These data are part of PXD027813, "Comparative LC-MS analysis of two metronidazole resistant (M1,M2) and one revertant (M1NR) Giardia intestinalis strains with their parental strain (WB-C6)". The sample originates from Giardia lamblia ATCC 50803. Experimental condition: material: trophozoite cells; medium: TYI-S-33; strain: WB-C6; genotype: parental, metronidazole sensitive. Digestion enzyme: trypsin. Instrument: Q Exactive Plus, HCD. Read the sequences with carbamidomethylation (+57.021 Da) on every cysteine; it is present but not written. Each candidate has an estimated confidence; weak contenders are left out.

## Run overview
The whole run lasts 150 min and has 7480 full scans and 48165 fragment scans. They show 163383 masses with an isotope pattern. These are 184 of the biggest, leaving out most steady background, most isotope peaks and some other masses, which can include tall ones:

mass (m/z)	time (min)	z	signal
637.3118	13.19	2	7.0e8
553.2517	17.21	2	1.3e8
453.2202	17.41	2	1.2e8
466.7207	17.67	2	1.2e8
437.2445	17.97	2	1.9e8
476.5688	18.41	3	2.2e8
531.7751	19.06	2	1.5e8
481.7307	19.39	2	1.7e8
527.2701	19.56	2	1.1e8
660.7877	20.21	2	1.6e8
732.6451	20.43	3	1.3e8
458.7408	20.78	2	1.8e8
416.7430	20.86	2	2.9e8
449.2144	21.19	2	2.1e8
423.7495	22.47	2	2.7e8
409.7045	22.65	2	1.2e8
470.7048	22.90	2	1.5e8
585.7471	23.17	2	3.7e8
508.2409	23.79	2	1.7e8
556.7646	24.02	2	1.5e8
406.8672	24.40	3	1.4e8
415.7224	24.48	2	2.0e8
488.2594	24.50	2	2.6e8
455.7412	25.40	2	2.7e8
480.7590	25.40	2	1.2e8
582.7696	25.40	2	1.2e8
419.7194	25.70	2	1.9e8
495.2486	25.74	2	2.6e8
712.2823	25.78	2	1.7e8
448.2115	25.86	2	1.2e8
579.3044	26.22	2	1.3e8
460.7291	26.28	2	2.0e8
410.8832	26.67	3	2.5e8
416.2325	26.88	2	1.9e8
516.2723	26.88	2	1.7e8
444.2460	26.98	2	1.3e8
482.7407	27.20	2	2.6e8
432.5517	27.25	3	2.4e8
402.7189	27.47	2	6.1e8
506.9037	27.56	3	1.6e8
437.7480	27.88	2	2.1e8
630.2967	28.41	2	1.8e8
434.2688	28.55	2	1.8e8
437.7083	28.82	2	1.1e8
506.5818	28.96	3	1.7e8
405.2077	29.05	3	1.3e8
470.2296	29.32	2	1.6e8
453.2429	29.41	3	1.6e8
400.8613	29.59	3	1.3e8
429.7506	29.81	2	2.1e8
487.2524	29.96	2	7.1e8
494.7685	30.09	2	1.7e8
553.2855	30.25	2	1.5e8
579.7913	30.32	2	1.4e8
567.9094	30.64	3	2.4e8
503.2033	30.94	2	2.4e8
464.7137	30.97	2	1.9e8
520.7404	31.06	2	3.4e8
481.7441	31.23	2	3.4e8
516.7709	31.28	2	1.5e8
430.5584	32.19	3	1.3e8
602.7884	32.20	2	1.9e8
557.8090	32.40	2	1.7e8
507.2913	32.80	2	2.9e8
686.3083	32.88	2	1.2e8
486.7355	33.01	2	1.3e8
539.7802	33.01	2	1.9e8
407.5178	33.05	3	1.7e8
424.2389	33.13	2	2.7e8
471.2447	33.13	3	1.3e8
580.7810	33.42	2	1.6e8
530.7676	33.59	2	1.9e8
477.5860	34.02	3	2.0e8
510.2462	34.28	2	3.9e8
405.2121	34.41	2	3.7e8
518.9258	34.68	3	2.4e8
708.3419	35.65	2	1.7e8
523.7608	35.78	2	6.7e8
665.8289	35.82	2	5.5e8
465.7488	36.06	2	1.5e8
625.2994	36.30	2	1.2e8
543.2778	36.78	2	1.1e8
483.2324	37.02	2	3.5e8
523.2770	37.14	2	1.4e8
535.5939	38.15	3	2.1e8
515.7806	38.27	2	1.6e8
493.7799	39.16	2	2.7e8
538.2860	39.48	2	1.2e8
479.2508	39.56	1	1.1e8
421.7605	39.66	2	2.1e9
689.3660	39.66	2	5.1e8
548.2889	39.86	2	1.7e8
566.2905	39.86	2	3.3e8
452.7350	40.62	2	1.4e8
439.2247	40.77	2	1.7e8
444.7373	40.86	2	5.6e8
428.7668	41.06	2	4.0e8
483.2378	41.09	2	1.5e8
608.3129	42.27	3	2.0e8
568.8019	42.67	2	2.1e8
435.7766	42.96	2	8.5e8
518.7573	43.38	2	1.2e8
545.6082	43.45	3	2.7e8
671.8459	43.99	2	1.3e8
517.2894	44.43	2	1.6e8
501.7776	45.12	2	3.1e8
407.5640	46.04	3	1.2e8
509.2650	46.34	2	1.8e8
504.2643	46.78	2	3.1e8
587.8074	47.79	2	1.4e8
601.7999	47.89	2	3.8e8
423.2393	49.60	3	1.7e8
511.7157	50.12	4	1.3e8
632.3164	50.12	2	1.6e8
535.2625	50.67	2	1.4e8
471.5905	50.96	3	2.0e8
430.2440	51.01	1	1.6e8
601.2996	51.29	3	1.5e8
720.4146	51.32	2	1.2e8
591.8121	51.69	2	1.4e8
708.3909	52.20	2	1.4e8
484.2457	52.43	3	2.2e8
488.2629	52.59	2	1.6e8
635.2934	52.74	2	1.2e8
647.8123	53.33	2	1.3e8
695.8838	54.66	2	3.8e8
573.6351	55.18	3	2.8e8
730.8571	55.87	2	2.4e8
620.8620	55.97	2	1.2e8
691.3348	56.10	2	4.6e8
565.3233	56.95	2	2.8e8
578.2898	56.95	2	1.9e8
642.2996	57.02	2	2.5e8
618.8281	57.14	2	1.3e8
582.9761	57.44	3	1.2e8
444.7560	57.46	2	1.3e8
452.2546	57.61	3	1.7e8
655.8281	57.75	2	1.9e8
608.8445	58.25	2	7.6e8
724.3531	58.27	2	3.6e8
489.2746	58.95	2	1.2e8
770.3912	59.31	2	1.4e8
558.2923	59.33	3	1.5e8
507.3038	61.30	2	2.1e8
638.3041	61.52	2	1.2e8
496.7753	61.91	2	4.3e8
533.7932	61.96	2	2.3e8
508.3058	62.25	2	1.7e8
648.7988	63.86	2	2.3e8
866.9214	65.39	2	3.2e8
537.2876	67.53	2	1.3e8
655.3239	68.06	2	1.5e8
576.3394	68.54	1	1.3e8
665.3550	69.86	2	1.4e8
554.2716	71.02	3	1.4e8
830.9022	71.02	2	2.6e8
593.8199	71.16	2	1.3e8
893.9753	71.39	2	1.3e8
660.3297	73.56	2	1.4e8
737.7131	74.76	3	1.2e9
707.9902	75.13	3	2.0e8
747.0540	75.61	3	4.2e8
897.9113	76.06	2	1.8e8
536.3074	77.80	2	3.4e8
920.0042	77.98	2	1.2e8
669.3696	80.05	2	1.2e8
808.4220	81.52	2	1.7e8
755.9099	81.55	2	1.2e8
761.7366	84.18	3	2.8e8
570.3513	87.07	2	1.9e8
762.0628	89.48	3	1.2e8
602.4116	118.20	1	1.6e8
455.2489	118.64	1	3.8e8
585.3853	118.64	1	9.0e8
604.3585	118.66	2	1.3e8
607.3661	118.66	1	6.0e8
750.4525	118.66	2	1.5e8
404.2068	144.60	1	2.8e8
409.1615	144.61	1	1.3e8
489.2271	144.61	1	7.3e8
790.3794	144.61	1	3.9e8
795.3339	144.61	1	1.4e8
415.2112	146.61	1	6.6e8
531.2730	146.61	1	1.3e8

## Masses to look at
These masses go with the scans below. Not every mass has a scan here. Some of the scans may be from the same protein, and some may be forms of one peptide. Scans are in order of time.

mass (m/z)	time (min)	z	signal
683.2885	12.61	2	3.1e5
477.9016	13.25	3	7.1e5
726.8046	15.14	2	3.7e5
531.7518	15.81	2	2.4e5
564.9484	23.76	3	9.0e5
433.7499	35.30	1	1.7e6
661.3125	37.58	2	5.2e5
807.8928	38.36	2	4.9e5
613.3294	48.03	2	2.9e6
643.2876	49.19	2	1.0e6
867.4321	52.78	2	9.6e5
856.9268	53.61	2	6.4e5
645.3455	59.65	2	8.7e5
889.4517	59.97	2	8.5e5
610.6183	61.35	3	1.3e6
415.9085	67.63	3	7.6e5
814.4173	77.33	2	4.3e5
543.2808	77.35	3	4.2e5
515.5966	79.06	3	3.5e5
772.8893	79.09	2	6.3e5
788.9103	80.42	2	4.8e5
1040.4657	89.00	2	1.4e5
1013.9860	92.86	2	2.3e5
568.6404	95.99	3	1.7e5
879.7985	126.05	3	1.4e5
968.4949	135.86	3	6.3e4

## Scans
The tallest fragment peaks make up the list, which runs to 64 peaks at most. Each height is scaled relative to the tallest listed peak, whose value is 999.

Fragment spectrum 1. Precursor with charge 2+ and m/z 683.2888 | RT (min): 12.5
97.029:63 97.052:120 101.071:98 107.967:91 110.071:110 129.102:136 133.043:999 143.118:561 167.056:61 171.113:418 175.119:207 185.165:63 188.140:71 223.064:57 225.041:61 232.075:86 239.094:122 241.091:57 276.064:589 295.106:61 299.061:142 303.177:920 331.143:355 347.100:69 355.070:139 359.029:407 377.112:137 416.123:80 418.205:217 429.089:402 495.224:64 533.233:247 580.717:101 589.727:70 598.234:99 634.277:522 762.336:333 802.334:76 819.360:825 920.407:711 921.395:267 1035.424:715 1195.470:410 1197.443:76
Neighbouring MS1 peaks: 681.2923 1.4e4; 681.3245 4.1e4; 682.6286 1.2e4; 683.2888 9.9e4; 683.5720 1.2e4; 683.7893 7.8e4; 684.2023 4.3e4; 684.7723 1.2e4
Likeliest peptide: VACDTGQTDDQR
Certainty: high
Fragment assignments: 175.119: y1; 303.177: y2; 418.205: y3; 533.233: y4; 634.277: y5; 762.336: y6; 819.360: y7; 920.407: y8; 1035.424: y9; 1195.470: y10; 598.234: y10++; 171.113: b2; 331.143: b3; 802.334: y7-NH3; 589.727: y10-NH3++; 143.118: a2; 232.075: int(AC); 276.064: int(CD); 347.100: int(ACD); 377.112: int(CDT); 101.071: imm Q; 133.043: imm C(cam)

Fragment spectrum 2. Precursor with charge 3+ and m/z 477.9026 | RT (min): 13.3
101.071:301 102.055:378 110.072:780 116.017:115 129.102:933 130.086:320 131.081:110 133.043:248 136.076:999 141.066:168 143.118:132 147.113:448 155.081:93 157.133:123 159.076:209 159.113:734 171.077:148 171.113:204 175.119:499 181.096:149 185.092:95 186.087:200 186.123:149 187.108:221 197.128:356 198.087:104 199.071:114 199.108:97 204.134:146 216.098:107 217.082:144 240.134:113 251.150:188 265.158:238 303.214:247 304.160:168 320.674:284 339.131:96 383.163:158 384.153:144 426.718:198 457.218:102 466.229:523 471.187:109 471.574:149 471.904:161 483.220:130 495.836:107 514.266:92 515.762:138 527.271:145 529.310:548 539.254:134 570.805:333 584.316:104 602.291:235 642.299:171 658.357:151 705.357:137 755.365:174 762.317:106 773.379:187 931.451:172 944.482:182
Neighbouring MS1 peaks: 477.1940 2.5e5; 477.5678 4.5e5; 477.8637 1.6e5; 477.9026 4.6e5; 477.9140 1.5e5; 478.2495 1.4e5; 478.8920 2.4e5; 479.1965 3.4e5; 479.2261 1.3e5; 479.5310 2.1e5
Likeliest peptide: QSANVGTDEPEKR as its M+1 isotope
Certainty: high
Fragment assignments: 175.119: y1; 303.214: y2; 529.310: y4; 265.158: y4++; 658.357: y5; 773.379: y6; 931.451: y8; 466.229: y8++; 515.762: y9++; 216.098: b2; 320.674: y5-H2O++; 755.365: y6-H2O; 457.218: y8-H2O++; 198.087: b2-H2O; 199.071: b2-NH3; 383.163: b4-H2O; 384.153: b4-NH3; 483.220: b5-NH3; 539.254: b6-H2O; 101.071: a1; 102.055: imm E

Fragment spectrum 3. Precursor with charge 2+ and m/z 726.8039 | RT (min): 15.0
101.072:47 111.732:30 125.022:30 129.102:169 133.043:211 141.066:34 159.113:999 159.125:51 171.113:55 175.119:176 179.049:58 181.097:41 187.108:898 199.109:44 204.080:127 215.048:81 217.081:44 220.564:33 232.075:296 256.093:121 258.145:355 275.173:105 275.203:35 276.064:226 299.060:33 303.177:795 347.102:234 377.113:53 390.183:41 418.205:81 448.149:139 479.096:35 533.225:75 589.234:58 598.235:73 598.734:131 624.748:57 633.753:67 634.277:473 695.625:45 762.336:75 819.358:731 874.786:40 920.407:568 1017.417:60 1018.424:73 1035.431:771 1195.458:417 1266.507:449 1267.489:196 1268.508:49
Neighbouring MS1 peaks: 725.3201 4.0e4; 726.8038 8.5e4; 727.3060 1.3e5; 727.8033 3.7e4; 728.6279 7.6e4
Relative to scan 1, the neutral mass is about 87.03 Da heavier. Recurring here: scan 1's y4, y5, y6, y7, y8, y9, y10 and y10++. Shifted by that mass: scan 1's b2 to 258.145 (b3 here).
Likeliest peptide: SVACDTGQTDDQR
Certainty: high
Fragment assignments: 175.119: y1; 303.177: y2; 418.205: y3; 533.225: y4; 634.277: y5; 762.336: y6; 819.358: y7; 920.407: y8; 1035.431: y9; 1195.458: y10; 598.235: y10++; 1266.507: y11; 633.753: y11++; 187.108: b2; 258.145: b3; 1017.417: y9-H2O; 589.234: y10-H2O++; 624.748: y11-H2O++; 159.113: a2; 171.113: int(VA); 204.080: int(AC-CO); 217.081: int(DT); 232.075: int(AC); 276.064: int(CD); 347.102: int(ACD); 377.113: int(CDT); 448.149: int(ACDT); 101.072: imm Q; 133.043: imm C(cam); 1018.424: y9-H2O M+1

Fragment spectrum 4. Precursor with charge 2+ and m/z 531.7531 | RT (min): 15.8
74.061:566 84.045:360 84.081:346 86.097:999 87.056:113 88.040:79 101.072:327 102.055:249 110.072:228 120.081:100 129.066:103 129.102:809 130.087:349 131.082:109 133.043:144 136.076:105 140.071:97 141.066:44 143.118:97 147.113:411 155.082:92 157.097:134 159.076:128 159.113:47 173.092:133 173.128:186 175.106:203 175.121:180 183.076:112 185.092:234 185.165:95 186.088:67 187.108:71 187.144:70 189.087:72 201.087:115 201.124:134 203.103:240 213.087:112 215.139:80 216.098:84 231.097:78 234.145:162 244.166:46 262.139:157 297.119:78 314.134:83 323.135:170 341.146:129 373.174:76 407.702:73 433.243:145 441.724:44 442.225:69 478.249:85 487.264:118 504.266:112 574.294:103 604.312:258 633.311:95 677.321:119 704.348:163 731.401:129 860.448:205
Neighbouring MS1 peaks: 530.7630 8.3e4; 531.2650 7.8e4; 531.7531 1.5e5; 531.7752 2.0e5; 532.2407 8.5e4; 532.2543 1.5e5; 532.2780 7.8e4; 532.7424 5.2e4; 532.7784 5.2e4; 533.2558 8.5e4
Likeliest peptide: ETQAEIEDK
Certainty: high
Fragment assignments: 147.113: y1; 262.139: y2; 504.266: y4; 633.311: y5; 704.348: y6; 231.097: b2; 129.102: y1-H2O; 130.087: y1-NH3; 373.174: y3-H2O; 407.702: y7-H2O++; 213.087: b2-H2O; 341.146: b3-H2O; 102.055: a1; 203.103: a2; 74.061: imm T; 84.045: imm E-H2O; 84.081: imm K-NH3; 86.097: imm L/I; 88.040: imm D; 101.072: imm Q

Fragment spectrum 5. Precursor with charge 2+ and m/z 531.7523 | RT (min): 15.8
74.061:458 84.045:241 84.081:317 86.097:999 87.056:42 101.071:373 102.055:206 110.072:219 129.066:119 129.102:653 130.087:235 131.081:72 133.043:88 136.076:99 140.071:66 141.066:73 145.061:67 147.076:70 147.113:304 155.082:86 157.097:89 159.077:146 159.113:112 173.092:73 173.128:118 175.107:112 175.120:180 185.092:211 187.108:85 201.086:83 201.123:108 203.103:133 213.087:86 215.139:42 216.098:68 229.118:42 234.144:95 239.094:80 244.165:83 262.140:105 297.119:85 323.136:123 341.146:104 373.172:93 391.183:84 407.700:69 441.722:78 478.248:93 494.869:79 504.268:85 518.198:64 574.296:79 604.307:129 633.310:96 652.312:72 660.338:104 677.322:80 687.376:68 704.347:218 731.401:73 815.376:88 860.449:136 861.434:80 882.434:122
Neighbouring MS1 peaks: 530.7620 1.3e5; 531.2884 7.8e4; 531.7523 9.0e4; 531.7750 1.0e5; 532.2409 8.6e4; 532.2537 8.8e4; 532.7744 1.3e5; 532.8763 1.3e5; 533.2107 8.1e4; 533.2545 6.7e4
Same precursor as scan 4 and at about the same time. Shared peaks include that scan's y1, y2, y4, y5 and y6.
Likeliest peptide: ETQAEIEDK
Certainty: high
Fragment assignments: 147.113: y1; 262.140: y2; 391.183: y3; 504.268: y4; 633.310: y5; 704.347: y6; 129.102: y1-H2O; 130.087: y1-NH3; 373.172: y3-H2O; 815.376: y7-NH3; 407.700: y7-H2O++; 213.087: b2-H2O; 341.146: b3-H2O; 102.055: a1; 203.103: a2; 74.061: imm T; 84.045: imm E-H2O; 84.081: imm K-NH3; 86.097: imm L/I; 101.071: imm Q

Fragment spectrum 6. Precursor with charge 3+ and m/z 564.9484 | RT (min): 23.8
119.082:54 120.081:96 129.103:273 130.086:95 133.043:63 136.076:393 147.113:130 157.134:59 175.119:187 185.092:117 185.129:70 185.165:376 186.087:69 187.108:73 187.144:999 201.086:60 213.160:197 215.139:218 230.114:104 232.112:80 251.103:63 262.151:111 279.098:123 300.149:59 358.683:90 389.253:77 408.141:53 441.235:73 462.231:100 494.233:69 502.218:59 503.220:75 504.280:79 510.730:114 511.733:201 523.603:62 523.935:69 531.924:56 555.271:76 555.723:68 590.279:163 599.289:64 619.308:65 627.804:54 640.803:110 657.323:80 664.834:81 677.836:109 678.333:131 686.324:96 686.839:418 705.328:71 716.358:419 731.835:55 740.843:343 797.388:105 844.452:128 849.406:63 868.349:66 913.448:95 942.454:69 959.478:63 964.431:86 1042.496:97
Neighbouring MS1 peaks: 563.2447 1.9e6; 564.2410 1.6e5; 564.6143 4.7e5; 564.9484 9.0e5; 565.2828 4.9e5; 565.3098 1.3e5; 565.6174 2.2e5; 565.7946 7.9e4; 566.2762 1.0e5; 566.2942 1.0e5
Likeliest peptide: VLAETHENLSHAESR
Certainty: high
Fragment assignments: 175.119: y1; 262.151: y2; 462.231: y4; 599.289: y5; 300.149: y5++; 686.324: y6; 913.448: y8; 1042.496: y9; 590.279: y10++; 640.803: y11++; 705.328: y12++; 740.843: y13++; 494.233: y13+++; 797.388: y14++; 531.924: y14+++; 213.160: b2; 731.835: y13-H2O++; 185.165: a2

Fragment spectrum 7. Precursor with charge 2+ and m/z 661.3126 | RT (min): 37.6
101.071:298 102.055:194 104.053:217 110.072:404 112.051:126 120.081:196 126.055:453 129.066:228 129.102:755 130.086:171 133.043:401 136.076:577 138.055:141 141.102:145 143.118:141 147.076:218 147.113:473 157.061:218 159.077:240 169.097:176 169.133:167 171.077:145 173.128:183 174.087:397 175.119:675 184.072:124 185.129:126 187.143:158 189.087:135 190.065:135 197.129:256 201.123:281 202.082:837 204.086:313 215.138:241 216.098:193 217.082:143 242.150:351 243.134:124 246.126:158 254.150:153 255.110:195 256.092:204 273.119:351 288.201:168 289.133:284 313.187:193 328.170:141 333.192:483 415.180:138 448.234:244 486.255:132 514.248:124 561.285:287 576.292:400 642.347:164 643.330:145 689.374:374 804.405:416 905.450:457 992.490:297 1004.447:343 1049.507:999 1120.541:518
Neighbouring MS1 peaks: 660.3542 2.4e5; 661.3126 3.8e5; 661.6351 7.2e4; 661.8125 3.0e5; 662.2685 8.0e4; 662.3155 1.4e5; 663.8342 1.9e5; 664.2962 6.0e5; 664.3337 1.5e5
Likeliest peptide: NSAGSTDIQCLR
Certainty: high
Fragment assignments: 175.119: y1; 288.201: y2; 448.234: y3; 576.292: y4; 689.374: y5; 804.405: y6; 905.450: y7; 992.490: y8; 1049.507: y9; 1120.541: y10; 202.082: b2; 273.119: b3; 184.072: b2-H2O; 255.110: b3-H2O; 256.092: b3-NH3; 174.087: a2; 216.098: int(SAG); 101.071: imm Q; 133.043: imm C(cam)

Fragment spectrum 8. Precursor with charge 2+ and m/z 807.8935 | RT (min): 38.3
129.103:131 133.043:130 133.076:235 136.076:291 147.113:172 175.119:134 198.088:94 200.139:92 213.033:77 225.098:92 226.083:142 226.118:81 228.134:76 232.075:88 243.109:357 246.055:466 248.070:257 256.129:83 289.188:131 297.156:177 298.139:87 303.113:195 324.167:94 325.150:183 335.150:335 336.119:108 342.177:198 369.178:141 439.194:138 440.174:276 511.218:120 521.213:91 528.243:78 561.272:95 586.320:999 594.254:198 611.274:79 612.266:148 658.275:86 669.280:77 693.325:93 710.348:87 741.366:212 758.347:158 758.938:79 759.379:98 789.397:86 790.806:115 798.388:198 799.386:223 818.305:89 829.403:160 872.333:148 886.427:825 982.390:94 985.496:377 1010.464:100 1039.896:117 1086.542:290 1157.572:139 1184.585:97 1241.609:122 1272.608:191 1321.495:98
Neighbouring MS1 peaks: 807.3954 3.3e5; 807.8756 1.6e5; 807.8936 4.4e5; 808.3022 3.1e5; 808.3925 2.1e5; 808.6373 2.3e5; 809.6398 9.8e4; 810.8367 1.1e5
Likeliest peptide: QNVDATVGAGDPAEAAK as its M+1 isotope
Certainty: high
Fragment assignments: 147.113: y1; 289.188: y3; 586.320: y6; 829.403: y9; 886.427: y10; 985.496: y11; 1086.542: y12; 1157.572: y13; 1272.608: y14; 243.109: b2; 342.177: b3; 528.243: b5; 129.103: y1-H2O; 200.139: y2-H2O; 225.098: b2-H2O; 226.083: b2-NH3; 324.167: b3-H2O; 325.150: b3-NH3; 439.194: b4-H2O; 440.174: b4-NH3; 511.218: b5-NH3; 611.274: b6-H2O; 612.266: b6-NH3; 710.348: b7-H2O; 1010.464: b11-H2O; 798.388: precursor-H2O++; 228.134: int(VGA); 298.139: int(PAE); 369.178: int(PAEA)

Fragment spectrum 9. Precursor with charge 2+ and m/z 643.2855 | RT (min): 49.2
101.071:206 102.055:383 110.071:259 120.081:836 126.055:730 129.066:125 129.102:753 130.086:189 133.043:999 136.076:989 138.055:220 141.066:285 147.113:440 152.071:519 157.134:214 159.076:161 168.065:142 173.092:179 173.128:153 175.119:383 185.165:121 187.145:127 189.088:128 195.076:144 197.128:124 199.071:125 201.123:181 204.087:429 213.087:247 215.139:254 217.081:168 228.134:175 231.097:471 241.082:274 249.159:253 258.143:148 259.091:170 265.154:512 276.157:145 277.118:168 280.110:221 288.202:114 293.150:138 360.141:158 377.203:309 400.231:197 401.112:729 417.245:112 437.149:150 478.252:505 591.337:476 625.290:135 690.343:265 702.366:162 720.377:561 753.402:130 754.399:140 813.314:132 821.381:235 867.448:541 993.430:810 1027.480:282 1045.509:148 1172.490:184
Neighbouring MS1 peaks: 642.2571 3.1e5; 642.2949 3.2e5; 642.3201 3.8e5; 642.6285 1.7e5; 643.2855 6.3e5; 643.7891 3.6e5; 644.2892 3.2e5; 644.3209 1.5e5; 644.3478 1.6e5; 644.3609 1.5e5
Likeliest peptide: EECFELTTEK
Certainty: high
Fragment assignments: 147.113: y1; 276.157: y2; 377.203: y3; 478.252: y4; 591.337: y5; 720.377: y6; 867.448: y7; 1027.480: y8; 259.091: b2; 129.102: y1-H2O; 130.086: y1-NH3; 258.143: y2-H2O; 702.366: y6-H2O; 241.082: b2-H2O; 401.112: b3-H2O; 102.055: a1; 231.097: a2; 437.149: int(ECF); 120.081: imm F; 133.043: imm C(cam)

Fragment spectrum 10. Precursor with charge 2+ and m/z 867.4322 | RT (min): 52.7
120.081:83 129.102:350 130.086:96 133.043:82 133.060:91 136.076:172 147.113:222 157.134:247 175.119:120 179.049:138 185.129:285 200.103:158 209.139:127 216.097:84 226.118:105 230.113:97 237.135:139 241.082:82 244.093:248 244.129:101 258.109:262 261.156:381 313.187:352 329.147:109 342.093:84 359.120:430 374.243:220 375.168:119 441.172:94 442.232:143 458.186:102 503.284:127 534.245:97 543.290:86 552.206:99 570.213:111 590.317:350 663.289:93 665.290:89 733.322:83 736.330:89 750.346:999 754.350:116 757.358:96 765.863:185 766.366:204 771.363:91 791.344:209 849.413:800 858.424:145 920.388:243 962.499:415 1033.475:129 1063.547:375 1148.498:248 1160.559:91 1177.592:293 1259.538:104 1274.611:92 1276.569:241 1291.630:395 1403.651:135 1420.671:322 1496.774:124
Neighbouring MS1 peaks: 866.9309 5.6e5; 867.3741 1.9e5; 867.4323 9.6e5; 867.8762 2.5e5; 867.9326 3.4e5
Likeliest peptide: LAQENNTLVCSELNK as its M+1 isotope
Certainty: high
Fragment assignments: 147.113: y1; 261.156: y2; 374.243: y3; 503.284: y4; 590.317: y5; 750.346: y6; 849.413: y7; 962.499: y8; 1063.547: y9; 1177.592: y10; 1291.630: y11; 1420.671: y12; 185.129: b2; 313.187: b3; 442.232: b4; 771.363: b7; 129.102: y1-H2O; 130.086: y1-NH3; 244.129: y2-NH3; 733.322: y6-NH3; 1160.559: y10-NH3; 1274.611: y11-NH3; 1403.651: y12-NH3; 765.863: y13-H2O++; 157.134: a2; 858.424: precursor-NH3++; 200.103: int(AQ); 216.097: int(NT); 230.113: int(QE-CO); 244.093: int(EN); 258.109: int(QE); 329.147: int(AQE); 133.043: imm C(cam); 766.366: y13-H2O++ M+1

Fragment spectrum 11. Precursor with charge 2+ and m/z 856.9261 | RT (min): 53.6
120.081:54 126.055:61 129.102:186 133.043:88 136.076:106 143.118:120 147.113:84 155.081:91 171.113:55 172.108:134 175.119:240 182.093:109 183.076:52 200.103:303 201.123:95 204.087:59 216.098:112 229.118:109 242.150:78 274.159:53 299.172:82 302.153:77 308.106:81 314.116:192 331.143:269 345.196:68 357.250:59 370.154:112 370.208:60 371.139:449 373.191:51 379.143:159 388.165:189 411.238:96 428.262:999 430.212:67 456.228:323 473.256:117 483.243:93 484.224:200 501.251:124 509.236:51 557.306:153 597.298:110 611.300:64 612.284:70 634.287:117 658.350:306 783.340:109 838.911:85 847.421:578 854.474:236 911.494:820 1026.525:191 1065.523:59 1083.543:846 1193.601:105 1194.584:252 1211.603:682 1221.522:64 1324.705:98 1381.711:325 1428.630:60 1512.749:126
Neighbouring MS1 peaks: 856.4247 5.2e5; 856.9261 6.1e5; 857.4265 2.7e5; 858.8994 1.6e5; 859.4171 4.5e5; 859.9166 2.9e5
Likeliest peptide: QAMGIQGDGPVTEPGVR as its M+1 isotope
Certainty: high
Fragment assignments: 175.119: y1; 428.262: y4; 557.306: y5; 658.350: y6; 854.474: y8; 911.494: y9; 1026.525: y10; 1083.543: y11; 1211.603: y12; 1381.711: y14; 1512.749: y15; 200.103: b2; 331.143: b3; 388.165: b4; 501.251: b5; 411.238: y4-NH3; 1065.523: y11-H2O; 1193.601: y12-H2O; 1194.584: y12-NH3; 597.298: y12-H2O++; 182.093: b2-H2O; 183.076: b2-NH3; 314.116: b3-NH3; 370.154: b4-H2O; 371.139: b4-NH3; 483.243: b5-H2O; 484.224: b5-NH3; 611.300: b6-H2O; 612.284: b6-NH3; 783.340: b8-H2O; 172.108: a2; 473.256: a5; 847.421: precursor-H2O++; 143.118: int(GI-CO); 155.081: int(GP); 171.113: int(GI); 201.123: int(VT); 242.150: int(IQ); 299.172: int(GIQ); 302.153: int(MGI); 373.191: int(AMGI); 430.212: int(MGIQ)

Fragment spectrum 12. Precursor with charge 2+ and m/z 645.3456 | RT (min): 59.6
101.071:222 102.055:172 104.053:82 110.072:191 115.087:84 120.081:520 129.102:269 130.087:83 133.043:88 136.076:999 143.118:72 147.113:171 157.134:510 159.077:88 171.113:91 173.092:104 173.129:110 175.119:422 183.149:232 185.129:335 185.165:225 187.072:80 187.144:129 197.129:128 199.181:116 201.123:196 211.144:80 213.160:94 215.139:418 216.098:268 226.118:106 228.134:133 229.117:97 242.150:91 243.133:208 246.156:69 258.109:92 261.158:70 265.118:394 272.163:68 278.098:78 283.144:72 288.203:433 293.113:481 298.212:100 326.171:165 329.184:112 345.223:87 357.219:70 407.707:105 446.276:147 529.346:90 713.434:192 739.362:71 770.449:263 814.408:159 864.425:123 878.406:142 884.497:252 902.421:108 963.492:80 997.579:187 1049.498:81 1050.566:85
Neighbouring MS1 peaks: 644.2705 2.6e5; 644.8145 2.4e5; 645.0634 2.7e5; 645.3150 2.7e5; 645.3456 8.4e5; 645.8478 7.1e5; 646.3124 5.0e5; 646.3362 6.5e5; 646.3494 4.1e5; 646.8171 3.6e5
Likeliest peptide: YELNGPAVSIAR
Certainty: high
Fragment assignments: 175.119: y1; 246.156: y2; 446.276: y4; 713.434: y7; 357.219: y7++; 770.449: y8; 884.497: y9; 997.579: y10; 293.113: b2; 265.118: a2; 226.118: int(GPA); 102.055: imm E; 136.076: imm Y

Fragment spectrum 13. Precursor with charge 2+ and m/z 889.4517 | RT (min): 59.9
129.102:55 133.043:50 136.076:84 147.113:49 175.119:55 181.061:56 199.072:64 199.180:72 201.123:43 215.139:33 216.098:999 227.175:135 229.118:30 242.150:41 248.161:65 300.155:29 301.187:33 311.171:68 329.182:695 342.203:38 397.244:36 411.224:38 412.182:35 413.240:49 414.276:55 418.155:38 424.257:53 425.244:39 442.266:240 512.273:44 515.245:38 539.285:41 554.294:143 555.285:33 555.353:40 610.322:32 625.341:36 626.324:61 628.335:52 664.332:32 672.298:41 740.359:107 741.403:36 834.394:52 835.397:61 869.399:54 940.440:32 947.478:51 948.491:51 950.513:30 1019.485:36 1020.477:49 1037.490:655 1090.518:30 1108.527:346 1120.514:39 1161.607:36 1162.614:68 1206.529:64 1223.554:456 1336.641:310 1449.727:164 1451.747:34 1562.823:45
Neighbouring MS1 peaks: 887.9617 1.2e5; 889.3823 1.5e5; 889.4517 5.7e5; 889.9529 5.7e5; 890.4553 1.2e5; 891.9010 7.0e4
Likeliest peptide: SQILLDAPAENNTYTK
Certainty: high
Fragment assignments: 147.113: y1; 248.161: y2; 411.224: y3; 512.273: y4; 740.359: y6; 869.399: y7; 940.440: y8; 1037.490: y9; 1108.527: y10; 1223.554: y11; 1336.641: y12; 1449.727: y13; 1562.823: y14; 216.098: b2; 329.182: b3; 442.266: b4; 555.353: b5; 129.102: y1-H2O; 1019.485: y9-H2O; 1090.518: y10-H2O; 1206.529: y11-NH3; 199.072: b2-NH3; 311.171: b3-H2O; 424.257: b4-H2O; 425.244: b4-NH3; 301.187: a3; 199.180: int(IL-CO); 201.123: int(LD-CO); 227.175: int(IL); 229.118: int(LD); 242.150: int(QI); 300.155: int(LDA); 342.203: int(LLD); 412.182: int(PAEN); 413.240: int(LLDA); 136.076: imm Y

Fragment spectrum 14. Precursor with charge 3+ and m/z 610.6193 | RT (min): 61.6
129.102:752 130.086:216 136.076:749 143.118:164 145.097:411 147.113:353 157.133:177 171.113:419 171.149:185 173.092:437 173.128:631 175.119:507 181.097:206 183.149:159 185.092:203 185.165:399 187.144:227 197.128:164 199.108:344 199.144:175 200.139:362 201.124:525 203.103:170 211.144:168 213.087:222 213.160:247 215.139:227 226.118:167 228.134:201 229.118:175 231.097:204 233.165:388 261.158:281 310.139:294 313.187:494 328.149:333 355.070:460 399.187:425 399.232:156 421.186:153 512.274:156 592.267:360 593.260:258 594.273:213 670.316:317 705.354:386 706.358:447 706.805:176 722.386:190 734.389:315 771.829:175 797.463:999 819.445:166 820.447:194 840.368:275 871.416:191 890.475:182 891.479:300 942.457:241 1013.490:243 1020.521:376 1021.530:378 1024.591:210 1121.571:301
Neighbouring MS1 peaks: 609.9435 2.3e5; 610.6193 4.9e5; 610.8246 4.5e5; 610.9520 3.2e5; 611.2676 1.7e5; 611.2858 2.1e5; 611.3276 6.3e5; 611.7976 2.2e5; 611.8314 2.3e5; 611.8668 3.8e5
Likeliest peptide: ETTEDLQAAEEEISHK
Certainty: fairly high
Fragment assignments: 147.113: y1; 871.416: y7; 942.457: y8; 1013.490: y9; 231.097: b2; 129.102: y1-H2O; 130.086: y1-NH3; 213.087: b2-H2O; 203.103: a2

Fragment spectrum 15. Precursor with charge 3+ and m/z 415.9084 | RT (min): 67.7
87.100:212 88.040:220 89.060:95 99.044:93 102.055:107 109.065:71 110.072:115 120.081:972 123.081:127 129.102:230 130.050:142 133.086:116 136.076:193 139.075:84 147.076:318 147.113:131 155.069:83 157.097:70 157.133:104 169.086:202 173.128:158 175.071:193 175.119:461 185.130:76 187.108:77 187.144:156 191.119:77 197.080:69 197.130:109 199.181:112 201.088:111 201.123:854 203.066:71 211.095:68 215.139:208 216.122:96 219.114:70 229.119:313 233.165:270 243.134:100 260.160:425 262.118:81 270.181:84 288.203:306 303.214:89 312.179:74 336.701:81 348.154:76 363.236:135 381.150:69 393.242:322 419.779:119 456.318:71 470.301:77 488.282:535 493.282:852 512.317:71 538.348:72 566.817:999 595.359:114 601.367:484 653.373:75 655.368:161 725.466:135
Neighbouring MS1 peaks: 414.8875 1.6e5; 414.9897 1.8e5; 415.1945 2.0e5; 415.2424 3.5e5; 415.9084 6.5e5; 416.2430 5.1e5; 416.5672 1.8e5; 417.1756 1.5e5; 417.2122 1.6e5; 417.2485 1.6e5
Likeliest peptide: IFAEIPRPFR
Certainty: high
Fragment assignments: 175.119: y1; 336.701: y5++; 393.242: y6++; 493.282: y8++; 566.817: y9++; 655.368: y5-NH3; 233.165: a2; 348.154: int(FAE); 102.055: imm E; 120.081: imm F

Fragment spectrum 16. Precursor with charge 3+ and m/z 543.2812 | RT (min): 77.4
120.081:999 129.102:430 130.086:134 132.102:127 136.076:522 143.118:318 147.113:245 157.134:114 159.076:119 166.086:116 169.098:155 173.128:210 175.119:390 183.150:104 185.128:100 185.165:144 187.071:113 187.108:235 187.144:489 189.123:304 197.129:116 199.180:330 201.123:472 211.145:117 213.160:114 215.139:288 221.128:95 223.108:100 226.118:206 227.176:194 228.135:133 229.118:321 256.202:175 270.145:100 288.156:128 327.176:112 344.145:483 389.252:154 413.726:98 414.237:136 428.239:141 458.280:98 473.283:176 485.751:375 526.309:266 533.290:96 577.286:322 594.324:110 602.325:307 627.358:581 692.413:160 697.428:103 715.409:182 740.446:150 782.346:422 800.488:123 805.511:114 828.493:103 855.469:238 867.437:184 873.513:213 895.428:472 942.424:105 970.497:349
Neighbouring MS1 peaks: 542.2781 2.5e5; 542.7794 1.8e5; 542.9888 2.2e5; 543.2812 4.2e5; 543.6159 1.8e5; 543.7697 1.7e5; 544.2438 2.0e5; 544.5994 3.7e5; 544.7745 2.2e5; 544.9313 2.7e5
Likeliest peptide: ENELQGEIIELQGR
Certainty: fairly high
Fragment assignments: 175.119: y1; 473.283: y4; 602.325: y5; 715.409: y6; 828.493: y7

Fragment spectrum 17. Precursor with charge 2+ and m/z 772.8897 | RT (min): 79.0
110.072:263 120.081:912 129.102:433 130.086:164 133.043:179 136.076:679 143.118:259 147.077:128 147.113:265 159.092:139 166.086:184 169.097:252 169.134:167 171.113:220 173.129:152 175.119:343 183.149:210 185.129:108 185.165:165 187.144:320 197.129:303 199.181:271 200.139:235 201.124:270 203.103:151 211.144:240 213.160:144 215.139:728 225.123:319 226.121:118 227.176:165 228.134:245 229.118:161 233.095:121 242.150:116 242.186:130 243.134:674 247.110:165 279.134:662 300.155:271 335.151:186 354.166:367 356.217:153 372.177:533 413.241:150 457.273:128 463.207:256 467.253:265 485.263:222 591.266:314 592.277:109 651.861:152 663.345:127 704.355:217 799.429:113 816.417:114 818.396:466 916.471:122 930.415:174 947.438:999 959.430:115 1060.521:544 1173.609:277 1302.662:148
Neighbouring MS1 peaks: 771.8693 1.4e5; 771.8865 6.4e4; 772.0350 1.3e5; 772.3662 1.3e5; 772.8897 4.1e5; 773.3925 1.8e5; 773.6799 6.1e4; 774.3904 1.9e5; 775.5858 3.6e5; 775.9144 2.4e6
Likeliest peptide: ELELIENLQQCR
Certainty: high
Fragment assignments: 175.119: y1; 335.151: y2; 463.207: y3; 591.266: y4; 704.355: y5; 818.396: y6; 947.438: y7; 1060.521: y8; 1173.609: y9; 1302.662: y10; 243.134: b2; 372.177: b3; 485.263: b4; 930.415: y7-NH3; 225.123: b2-H2O; 354.166: b3-H2O; 467.253: b4-H2O; 215.139: a2; 199.181: int(LI-CO); 200.139: int(NL-CO); 227.176: int(LI); 228.134: int(NL); 242.150: int(LQ); 356.217: int(LEL); 133.043: imm C(cam)

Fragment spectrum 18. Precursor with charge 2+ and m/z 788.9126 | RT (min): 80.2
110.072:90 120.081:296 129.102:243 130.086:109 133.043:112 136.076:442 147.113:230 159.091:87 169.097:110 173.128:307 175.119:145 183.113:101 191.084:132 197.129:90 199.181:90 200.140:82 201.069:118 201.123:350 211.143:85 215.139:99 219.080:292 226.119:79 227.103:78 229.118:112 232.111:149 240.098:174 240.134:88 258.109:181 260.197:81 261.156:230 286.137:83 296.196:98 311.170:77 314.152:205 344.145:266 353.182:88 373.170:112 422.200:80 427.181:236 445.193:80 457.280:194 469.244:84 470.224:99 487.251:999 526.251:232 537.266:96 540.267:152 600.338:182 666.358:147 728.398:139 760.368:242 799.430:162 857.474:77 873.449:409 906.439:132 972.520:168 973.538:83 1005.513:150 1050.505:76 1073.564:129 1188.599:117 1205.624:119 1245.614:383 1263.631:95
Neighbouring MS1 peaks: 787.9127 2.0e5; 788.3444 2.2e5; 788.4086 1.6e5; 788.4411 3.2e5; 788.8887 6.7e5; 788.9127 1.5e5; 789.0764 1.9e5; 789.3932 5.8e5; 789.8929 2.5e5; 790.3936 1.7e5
Likeliest peptide: EQLSLVETALSEEK as its M+1 isotope
Certainty: fairly high
Fragment assignments: 147.113: y1; 906.439: y8; 1005.513: y9; 1205.624: y11; 258.109: b2; 799.430: b7; 129.102: y1-H2O; 130.086: y1-NH3; 760.368: y7-NH3; 1188.599: y11-NH3; 240.098: b2-H2O; 353.182: b3-H2O

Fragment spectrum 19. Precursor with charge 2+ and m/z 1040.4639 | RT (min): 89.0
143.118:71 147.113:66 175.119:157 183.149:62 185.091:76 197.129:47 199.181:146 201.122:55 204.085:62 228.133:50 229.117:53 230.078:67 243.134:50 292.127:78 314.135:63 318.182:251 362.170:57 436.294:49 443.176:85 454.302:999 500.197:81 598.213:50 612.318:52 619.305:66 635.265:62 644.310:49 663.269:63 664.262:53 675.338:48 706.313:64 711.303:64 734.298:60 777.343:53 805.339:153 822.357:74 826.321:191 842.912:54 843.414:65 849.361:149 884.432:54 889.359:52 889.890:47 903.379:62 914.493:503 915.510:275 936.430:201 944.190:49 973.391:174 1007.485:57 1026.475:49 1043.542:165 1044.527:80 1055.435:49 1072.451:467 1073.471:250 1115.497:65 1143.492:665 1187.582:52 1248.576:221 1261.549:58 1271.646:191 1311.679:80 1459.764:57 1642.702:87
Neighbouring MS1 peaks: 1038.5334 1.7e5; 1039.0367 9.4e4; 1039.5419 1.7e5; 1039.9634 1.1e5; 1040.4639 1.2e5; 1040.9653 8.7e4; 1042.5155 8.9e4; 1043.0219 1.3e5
Likeliest peptide: not identified

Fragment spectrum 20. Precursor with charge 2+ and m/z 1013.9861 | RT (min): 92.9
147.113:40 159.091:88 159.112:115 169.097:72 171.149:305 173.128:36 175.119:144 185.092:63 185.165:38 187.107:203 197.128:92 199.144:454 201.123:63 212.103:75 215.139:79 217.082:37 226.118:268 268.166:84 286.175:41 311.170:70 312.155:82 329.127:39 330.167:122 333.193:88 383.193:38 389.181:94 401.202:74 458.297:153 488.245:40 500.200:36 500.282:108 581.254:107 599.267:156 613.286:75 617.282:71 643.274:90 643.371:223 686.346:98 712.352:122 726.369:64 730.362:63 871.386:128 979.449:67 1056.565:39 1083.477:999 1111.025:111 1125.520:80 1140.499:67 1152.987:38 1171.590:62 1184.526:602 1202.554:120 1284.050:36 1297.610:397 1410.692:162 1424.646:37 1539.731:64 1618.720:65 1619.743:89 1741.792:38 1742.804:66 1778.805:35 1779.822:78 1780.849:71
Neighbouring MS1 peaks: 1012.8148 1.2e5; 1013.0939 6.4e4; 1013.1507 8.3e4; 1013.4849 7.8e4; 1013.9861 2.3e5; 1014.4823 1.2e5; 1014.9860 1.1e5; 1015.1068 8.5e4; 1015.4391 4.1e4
Likeliest peptide: SVVDSELLTPDLDSMYSR
Certainty: high
Fragment assignments: 175.119: y1; 871.386: y7; 1083.477: y9; 1184.526: y10; 1297.610: y11; 1410.692: y12; 1539.731: y13; 1741.792: y15; 187.107: b2; 286.175: b3; 401.202: b4; 617.282: b6; 730.362: b7; 169.097: b2-H2O; 268.166: b3-H2O; 383.193: b4-H2O; 599.267: b6-H2O; 712.352: b7-H2O; 159.112: a2; 171.149: int(VV-CO); 197.128: int(LT-H2O); 199.144: int(VV); 215.139: int(LT); 217.082: int(SE); 312.155: int(SEL-H2O); 330.167: int(SEL); 1742.804: y15 M+1

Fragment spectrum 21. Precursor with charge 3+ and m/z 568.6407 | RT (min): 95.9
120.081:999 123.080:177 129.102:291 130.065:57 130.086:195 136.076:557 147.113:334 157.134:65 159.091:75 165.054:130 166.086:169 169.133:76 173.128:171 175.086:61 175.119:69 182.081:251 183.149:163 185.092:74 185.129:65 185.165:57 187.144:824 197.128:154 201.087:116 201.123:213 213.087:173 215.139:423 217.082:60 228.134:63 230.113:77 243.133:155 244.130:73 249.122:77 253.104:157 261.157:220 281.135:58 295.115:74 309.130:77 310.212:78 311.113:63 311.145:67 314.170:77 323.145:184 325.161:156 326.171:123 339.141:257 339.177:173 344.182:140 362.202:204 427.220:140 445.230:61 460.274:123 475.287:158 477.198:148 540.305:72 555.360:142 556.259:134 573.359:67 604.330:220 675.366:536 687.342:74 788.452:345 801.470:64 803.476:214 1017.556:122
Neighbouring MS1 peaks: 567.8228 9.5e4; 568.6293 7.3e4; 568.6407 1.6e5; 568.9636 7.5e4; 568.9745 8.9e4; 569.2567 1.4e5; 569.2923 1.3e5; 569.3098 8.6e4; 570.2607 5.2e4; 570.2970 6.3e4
Likeliest peptide: TIETLETQLAELTNK
Certainty: high
Fragment assignments: 147.113: y1; 261.157: y2; 362.202: y3; 475.287: y4; 604.330: y5; 675.366: y6; 788.452: y7; 1017.556: y9; 215.139: b2; 344.182: b3; 445.230: b4; 129.102: y1-H2O; 130.086: y1-NH3; 244.130: y2-NH3; 197.128: b2-H2O; 326.171: b3-H2O; 427.220: b4-H2O; 540.305: b5-H2O; 187.144: a2; 314.170: int(LAE)

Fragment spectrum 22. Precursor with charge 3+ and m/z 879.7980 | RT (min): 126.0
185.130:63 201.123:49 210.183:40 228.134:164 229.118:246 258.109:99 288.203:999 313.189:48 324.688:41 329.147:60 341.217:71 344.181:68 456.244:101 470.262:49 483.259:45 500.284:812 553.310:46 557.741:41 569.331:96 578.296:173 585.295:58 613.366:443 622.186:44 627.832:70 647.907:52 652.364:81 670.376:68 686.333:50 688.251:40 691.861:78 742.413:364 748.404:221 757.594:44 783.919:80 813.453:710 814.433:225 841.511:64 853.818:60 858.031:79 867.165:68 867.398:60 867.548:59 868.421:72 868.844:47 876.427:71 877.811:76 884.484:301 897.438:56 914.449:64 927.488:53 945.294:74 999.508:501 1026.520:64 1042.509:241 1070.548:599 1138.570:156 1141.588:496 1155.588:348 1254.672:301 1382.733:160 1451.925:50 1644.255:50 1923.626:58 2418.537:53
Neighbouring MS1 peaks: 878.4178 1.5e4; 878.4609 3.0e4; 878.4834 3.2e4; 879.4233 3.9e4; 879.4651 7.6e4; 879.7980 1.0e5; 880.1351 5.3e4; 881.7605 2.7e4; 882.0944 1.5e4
Likeliest peptide: VELNLTDEQLVQLAADAAEIPDLR as its M+1 isotope
Certainty: high
Fragment assignments: 288.203: y2; 500.284: y4; 613.366: y5; 742.413: y6; 813.453: y7; 884.484: y8; 999.508: y9; 1070.548: y10; 1141.588: y11; 627.832: y12++; 691.861: y13++; 229.118: b2; 456.244: b4; 569.331: b5; 670.376: b6; 914.449: b8; 1042.509: b9; 1155.588: b10; 1254.672: b11; 1382.733: b12; 483.259: y4-NH3; 652.364: b6-H2O; 1138.570: b10-NH3; 201.123: a2; 185.130: int(LA); 228.134: int(LN); 258.109: int(EQ); 313.189: int(QLA); 329.147: int(AADA); 341.217: int(LNL); 470.262: int(ELNL)

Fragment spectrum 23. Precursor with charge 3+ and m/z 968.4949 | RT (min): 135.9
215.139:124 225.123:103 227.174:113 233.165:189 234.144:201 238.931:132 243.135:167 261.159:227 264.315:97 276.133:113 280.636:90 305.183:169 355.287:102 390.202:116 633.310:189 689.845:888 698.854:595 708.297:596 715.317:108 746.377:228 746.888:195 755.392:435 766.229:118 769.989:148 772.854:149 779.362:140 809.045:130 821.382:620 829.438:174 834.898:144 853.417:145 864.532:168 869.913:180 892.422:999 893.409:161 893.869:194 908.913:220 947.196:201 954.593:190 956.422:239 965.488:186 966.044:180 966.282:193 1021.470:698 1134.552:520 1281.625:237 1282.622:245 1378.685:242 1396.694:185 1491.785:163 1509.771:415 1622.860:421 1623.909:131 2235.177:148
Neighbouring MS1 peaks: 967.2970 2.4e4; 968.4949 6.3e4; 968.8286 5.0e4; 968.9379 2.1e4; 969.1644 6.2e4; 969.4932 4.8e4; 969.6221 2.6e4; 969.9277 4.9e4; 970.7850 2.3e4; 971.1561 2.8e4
Likeliest peptide: LSLEGLTHISDETILFLEALCDQASK
Certainty: fairly high
Fragment assignments: 234.144: y2; 305.183: y3; 708.297: y6; 821.382: y7; 892.422: y8; 1021.470: y9; 1134.552: y10; 1281.625: y11; 1396.694: b13; 698.854: b13++; 1509.771: b14; 755.392: b14++; 1622.860: b15; 1378.685: b13-H2O; 689.845: b13-H2O++; 1491.785: b14-H2O; 746.377: b14-H2O++; 215.139: int(LT); 225.123: int(LE-H2O); 227.174: int(IL); 233.165: int(LF-CO); 243.135: int(LE); 261.159: int(LF); 390.202: int(FLE); 1282.622: y11 M+1

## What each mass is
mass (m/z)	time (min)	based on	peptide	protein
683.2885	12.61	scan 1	VACDTGQTDDQR	Uncharacterized protein (A8BFA8)
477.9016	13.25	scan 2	QSANVGTDEPEKR as its M+1 isotope	Ankyrin repeat protein 3 (A0A644EZ15)
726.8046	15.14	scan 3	SVACDTGQTDDQR	Uncharacterized protein (A8BFA8)
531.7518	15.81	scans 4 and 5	ETQAEIEDK	Ankyrin repeat protein 3 (A0A644EZ15)
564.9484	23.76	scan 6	VLAETHENLSHAESR	Ankyrin repeat protein 3 (A0A644EZ15)
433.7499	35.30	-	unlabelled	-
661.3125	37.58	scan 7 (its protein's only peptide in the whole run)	NSAGSTDIQCLR	High cysteine membrane protein Group 1 (A8B329) (rests on one peptide)
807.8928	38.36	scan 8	QNVDATVGAGDPAEAAK as its M+1 isotope	Ankyrin repeat protein 3 (A0A644EZ15)
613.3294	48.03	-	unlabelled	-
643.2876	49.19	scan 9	EECFELTTEK	Uncharacterized protein (A8BFA8)
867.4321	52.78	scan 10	LAQENNTLVCSELNK as its M+1 isotope	Uncharacterized protein (A8BQ40)
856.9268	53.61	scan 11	QAMGIQGDGPVTEPGVR as its M+1 isotope	Uncharacterized protein (A8BQ40)
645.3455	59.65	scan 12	YELNGPAVSIAR	Src-associated protein-like protein (A0A644FB10)
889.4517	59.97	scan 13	SQILLDAPAENNTYTK	Uncharacterized protein (A8BQ40)
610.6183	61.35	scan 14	ETTEDLQAAEEEISHK	Ankyrin repeat protein 3 (A0A644EZ15)
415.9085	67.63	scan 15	IFAEIPRPFR	Uncharacterized protein (A8BQ40)
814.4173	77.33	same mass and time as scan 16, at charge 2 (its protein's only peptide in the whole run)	ENELQGEIIELQGR	Kinesin motor domain-containing protein (A0A644F3U8) (rests on one peptide)
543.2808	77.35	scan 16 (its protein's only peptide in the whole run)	ENELQGEIIELQGR	Kinesin motor domain-containing protein (A0A644F3U8) (rests on one peptide)
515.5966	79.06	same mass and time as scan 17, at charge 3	ELELIENLQQCR	Src-associated protein-like protein (A0A644FB10)
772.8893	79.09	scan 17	ELELIENLQQCR	Src-associated protein-like protein (A0A644FB10)
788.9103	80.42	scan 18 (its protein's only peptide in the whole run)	EQLSLVETALSEEK as its M+1 isotope	Kinesin motor domain-containing protein (A0A644F3U8) (rests on one peptide)
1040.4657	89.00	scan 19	unlabelled	-
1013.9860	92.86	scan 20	SVVDSELLTPDLDSMYSR	Uncharacterized protein (A8BQ40)
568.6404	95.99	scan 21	TIETLETQLAELTNK	Ankyrin repeat protein 3 (A0A644EZ15)
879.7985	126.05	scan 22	VELNLTDEQLVQLAADAAEIPDLR as its M+1 isotope	Uncharacterized protein (A8BQ40)
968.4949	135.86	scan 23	LSLEGLTHISDETILFLEALCDQASK	Ankyrin repeat protein 3 (A0A644EZ15)

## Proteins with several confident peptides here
- Scans 1, 3 and 9: 3 peptides of Uncharacterized protein (GL50803_003021, A8BFA8). These scans cover residues 40-49 and 253-265 of its 307 residues.
- Scans 2, 4, 5, 6, 8, 14, 21 and 23: 7 peptides of Ankyrin repeat protein 3 (GL50803_0040831, A0A644EZ15). These scans cover residues 289-314, 582-594, 1324-1339, 1496-1510, 1520-1528, 1549-1565 and 1594-1608 of its 2380 residues.
- Scans 10, 11, 13, 15, 20 and 22: 6 peptides of Uncharacterized protein (GL50803_009894, A8BQ40). These scans cover residues 42-56, 245-268, 337-354, 400-416, 478-493 and 692-701 of its 892 residues.
- Scans 12 and 17: 2 peptides of Src-associated protein-like protein (GL50803_0015026, A0A644FB10). These scans cover residues 35-46 and 525-536 of its 544 residues.
- Scans 16 and 18: 2 peptides of Kinesin motor domain-containing protein (GL50803_0017089, A0A644F3U8). These scans cover residues 339-352 and 359-372 of its 496 residues.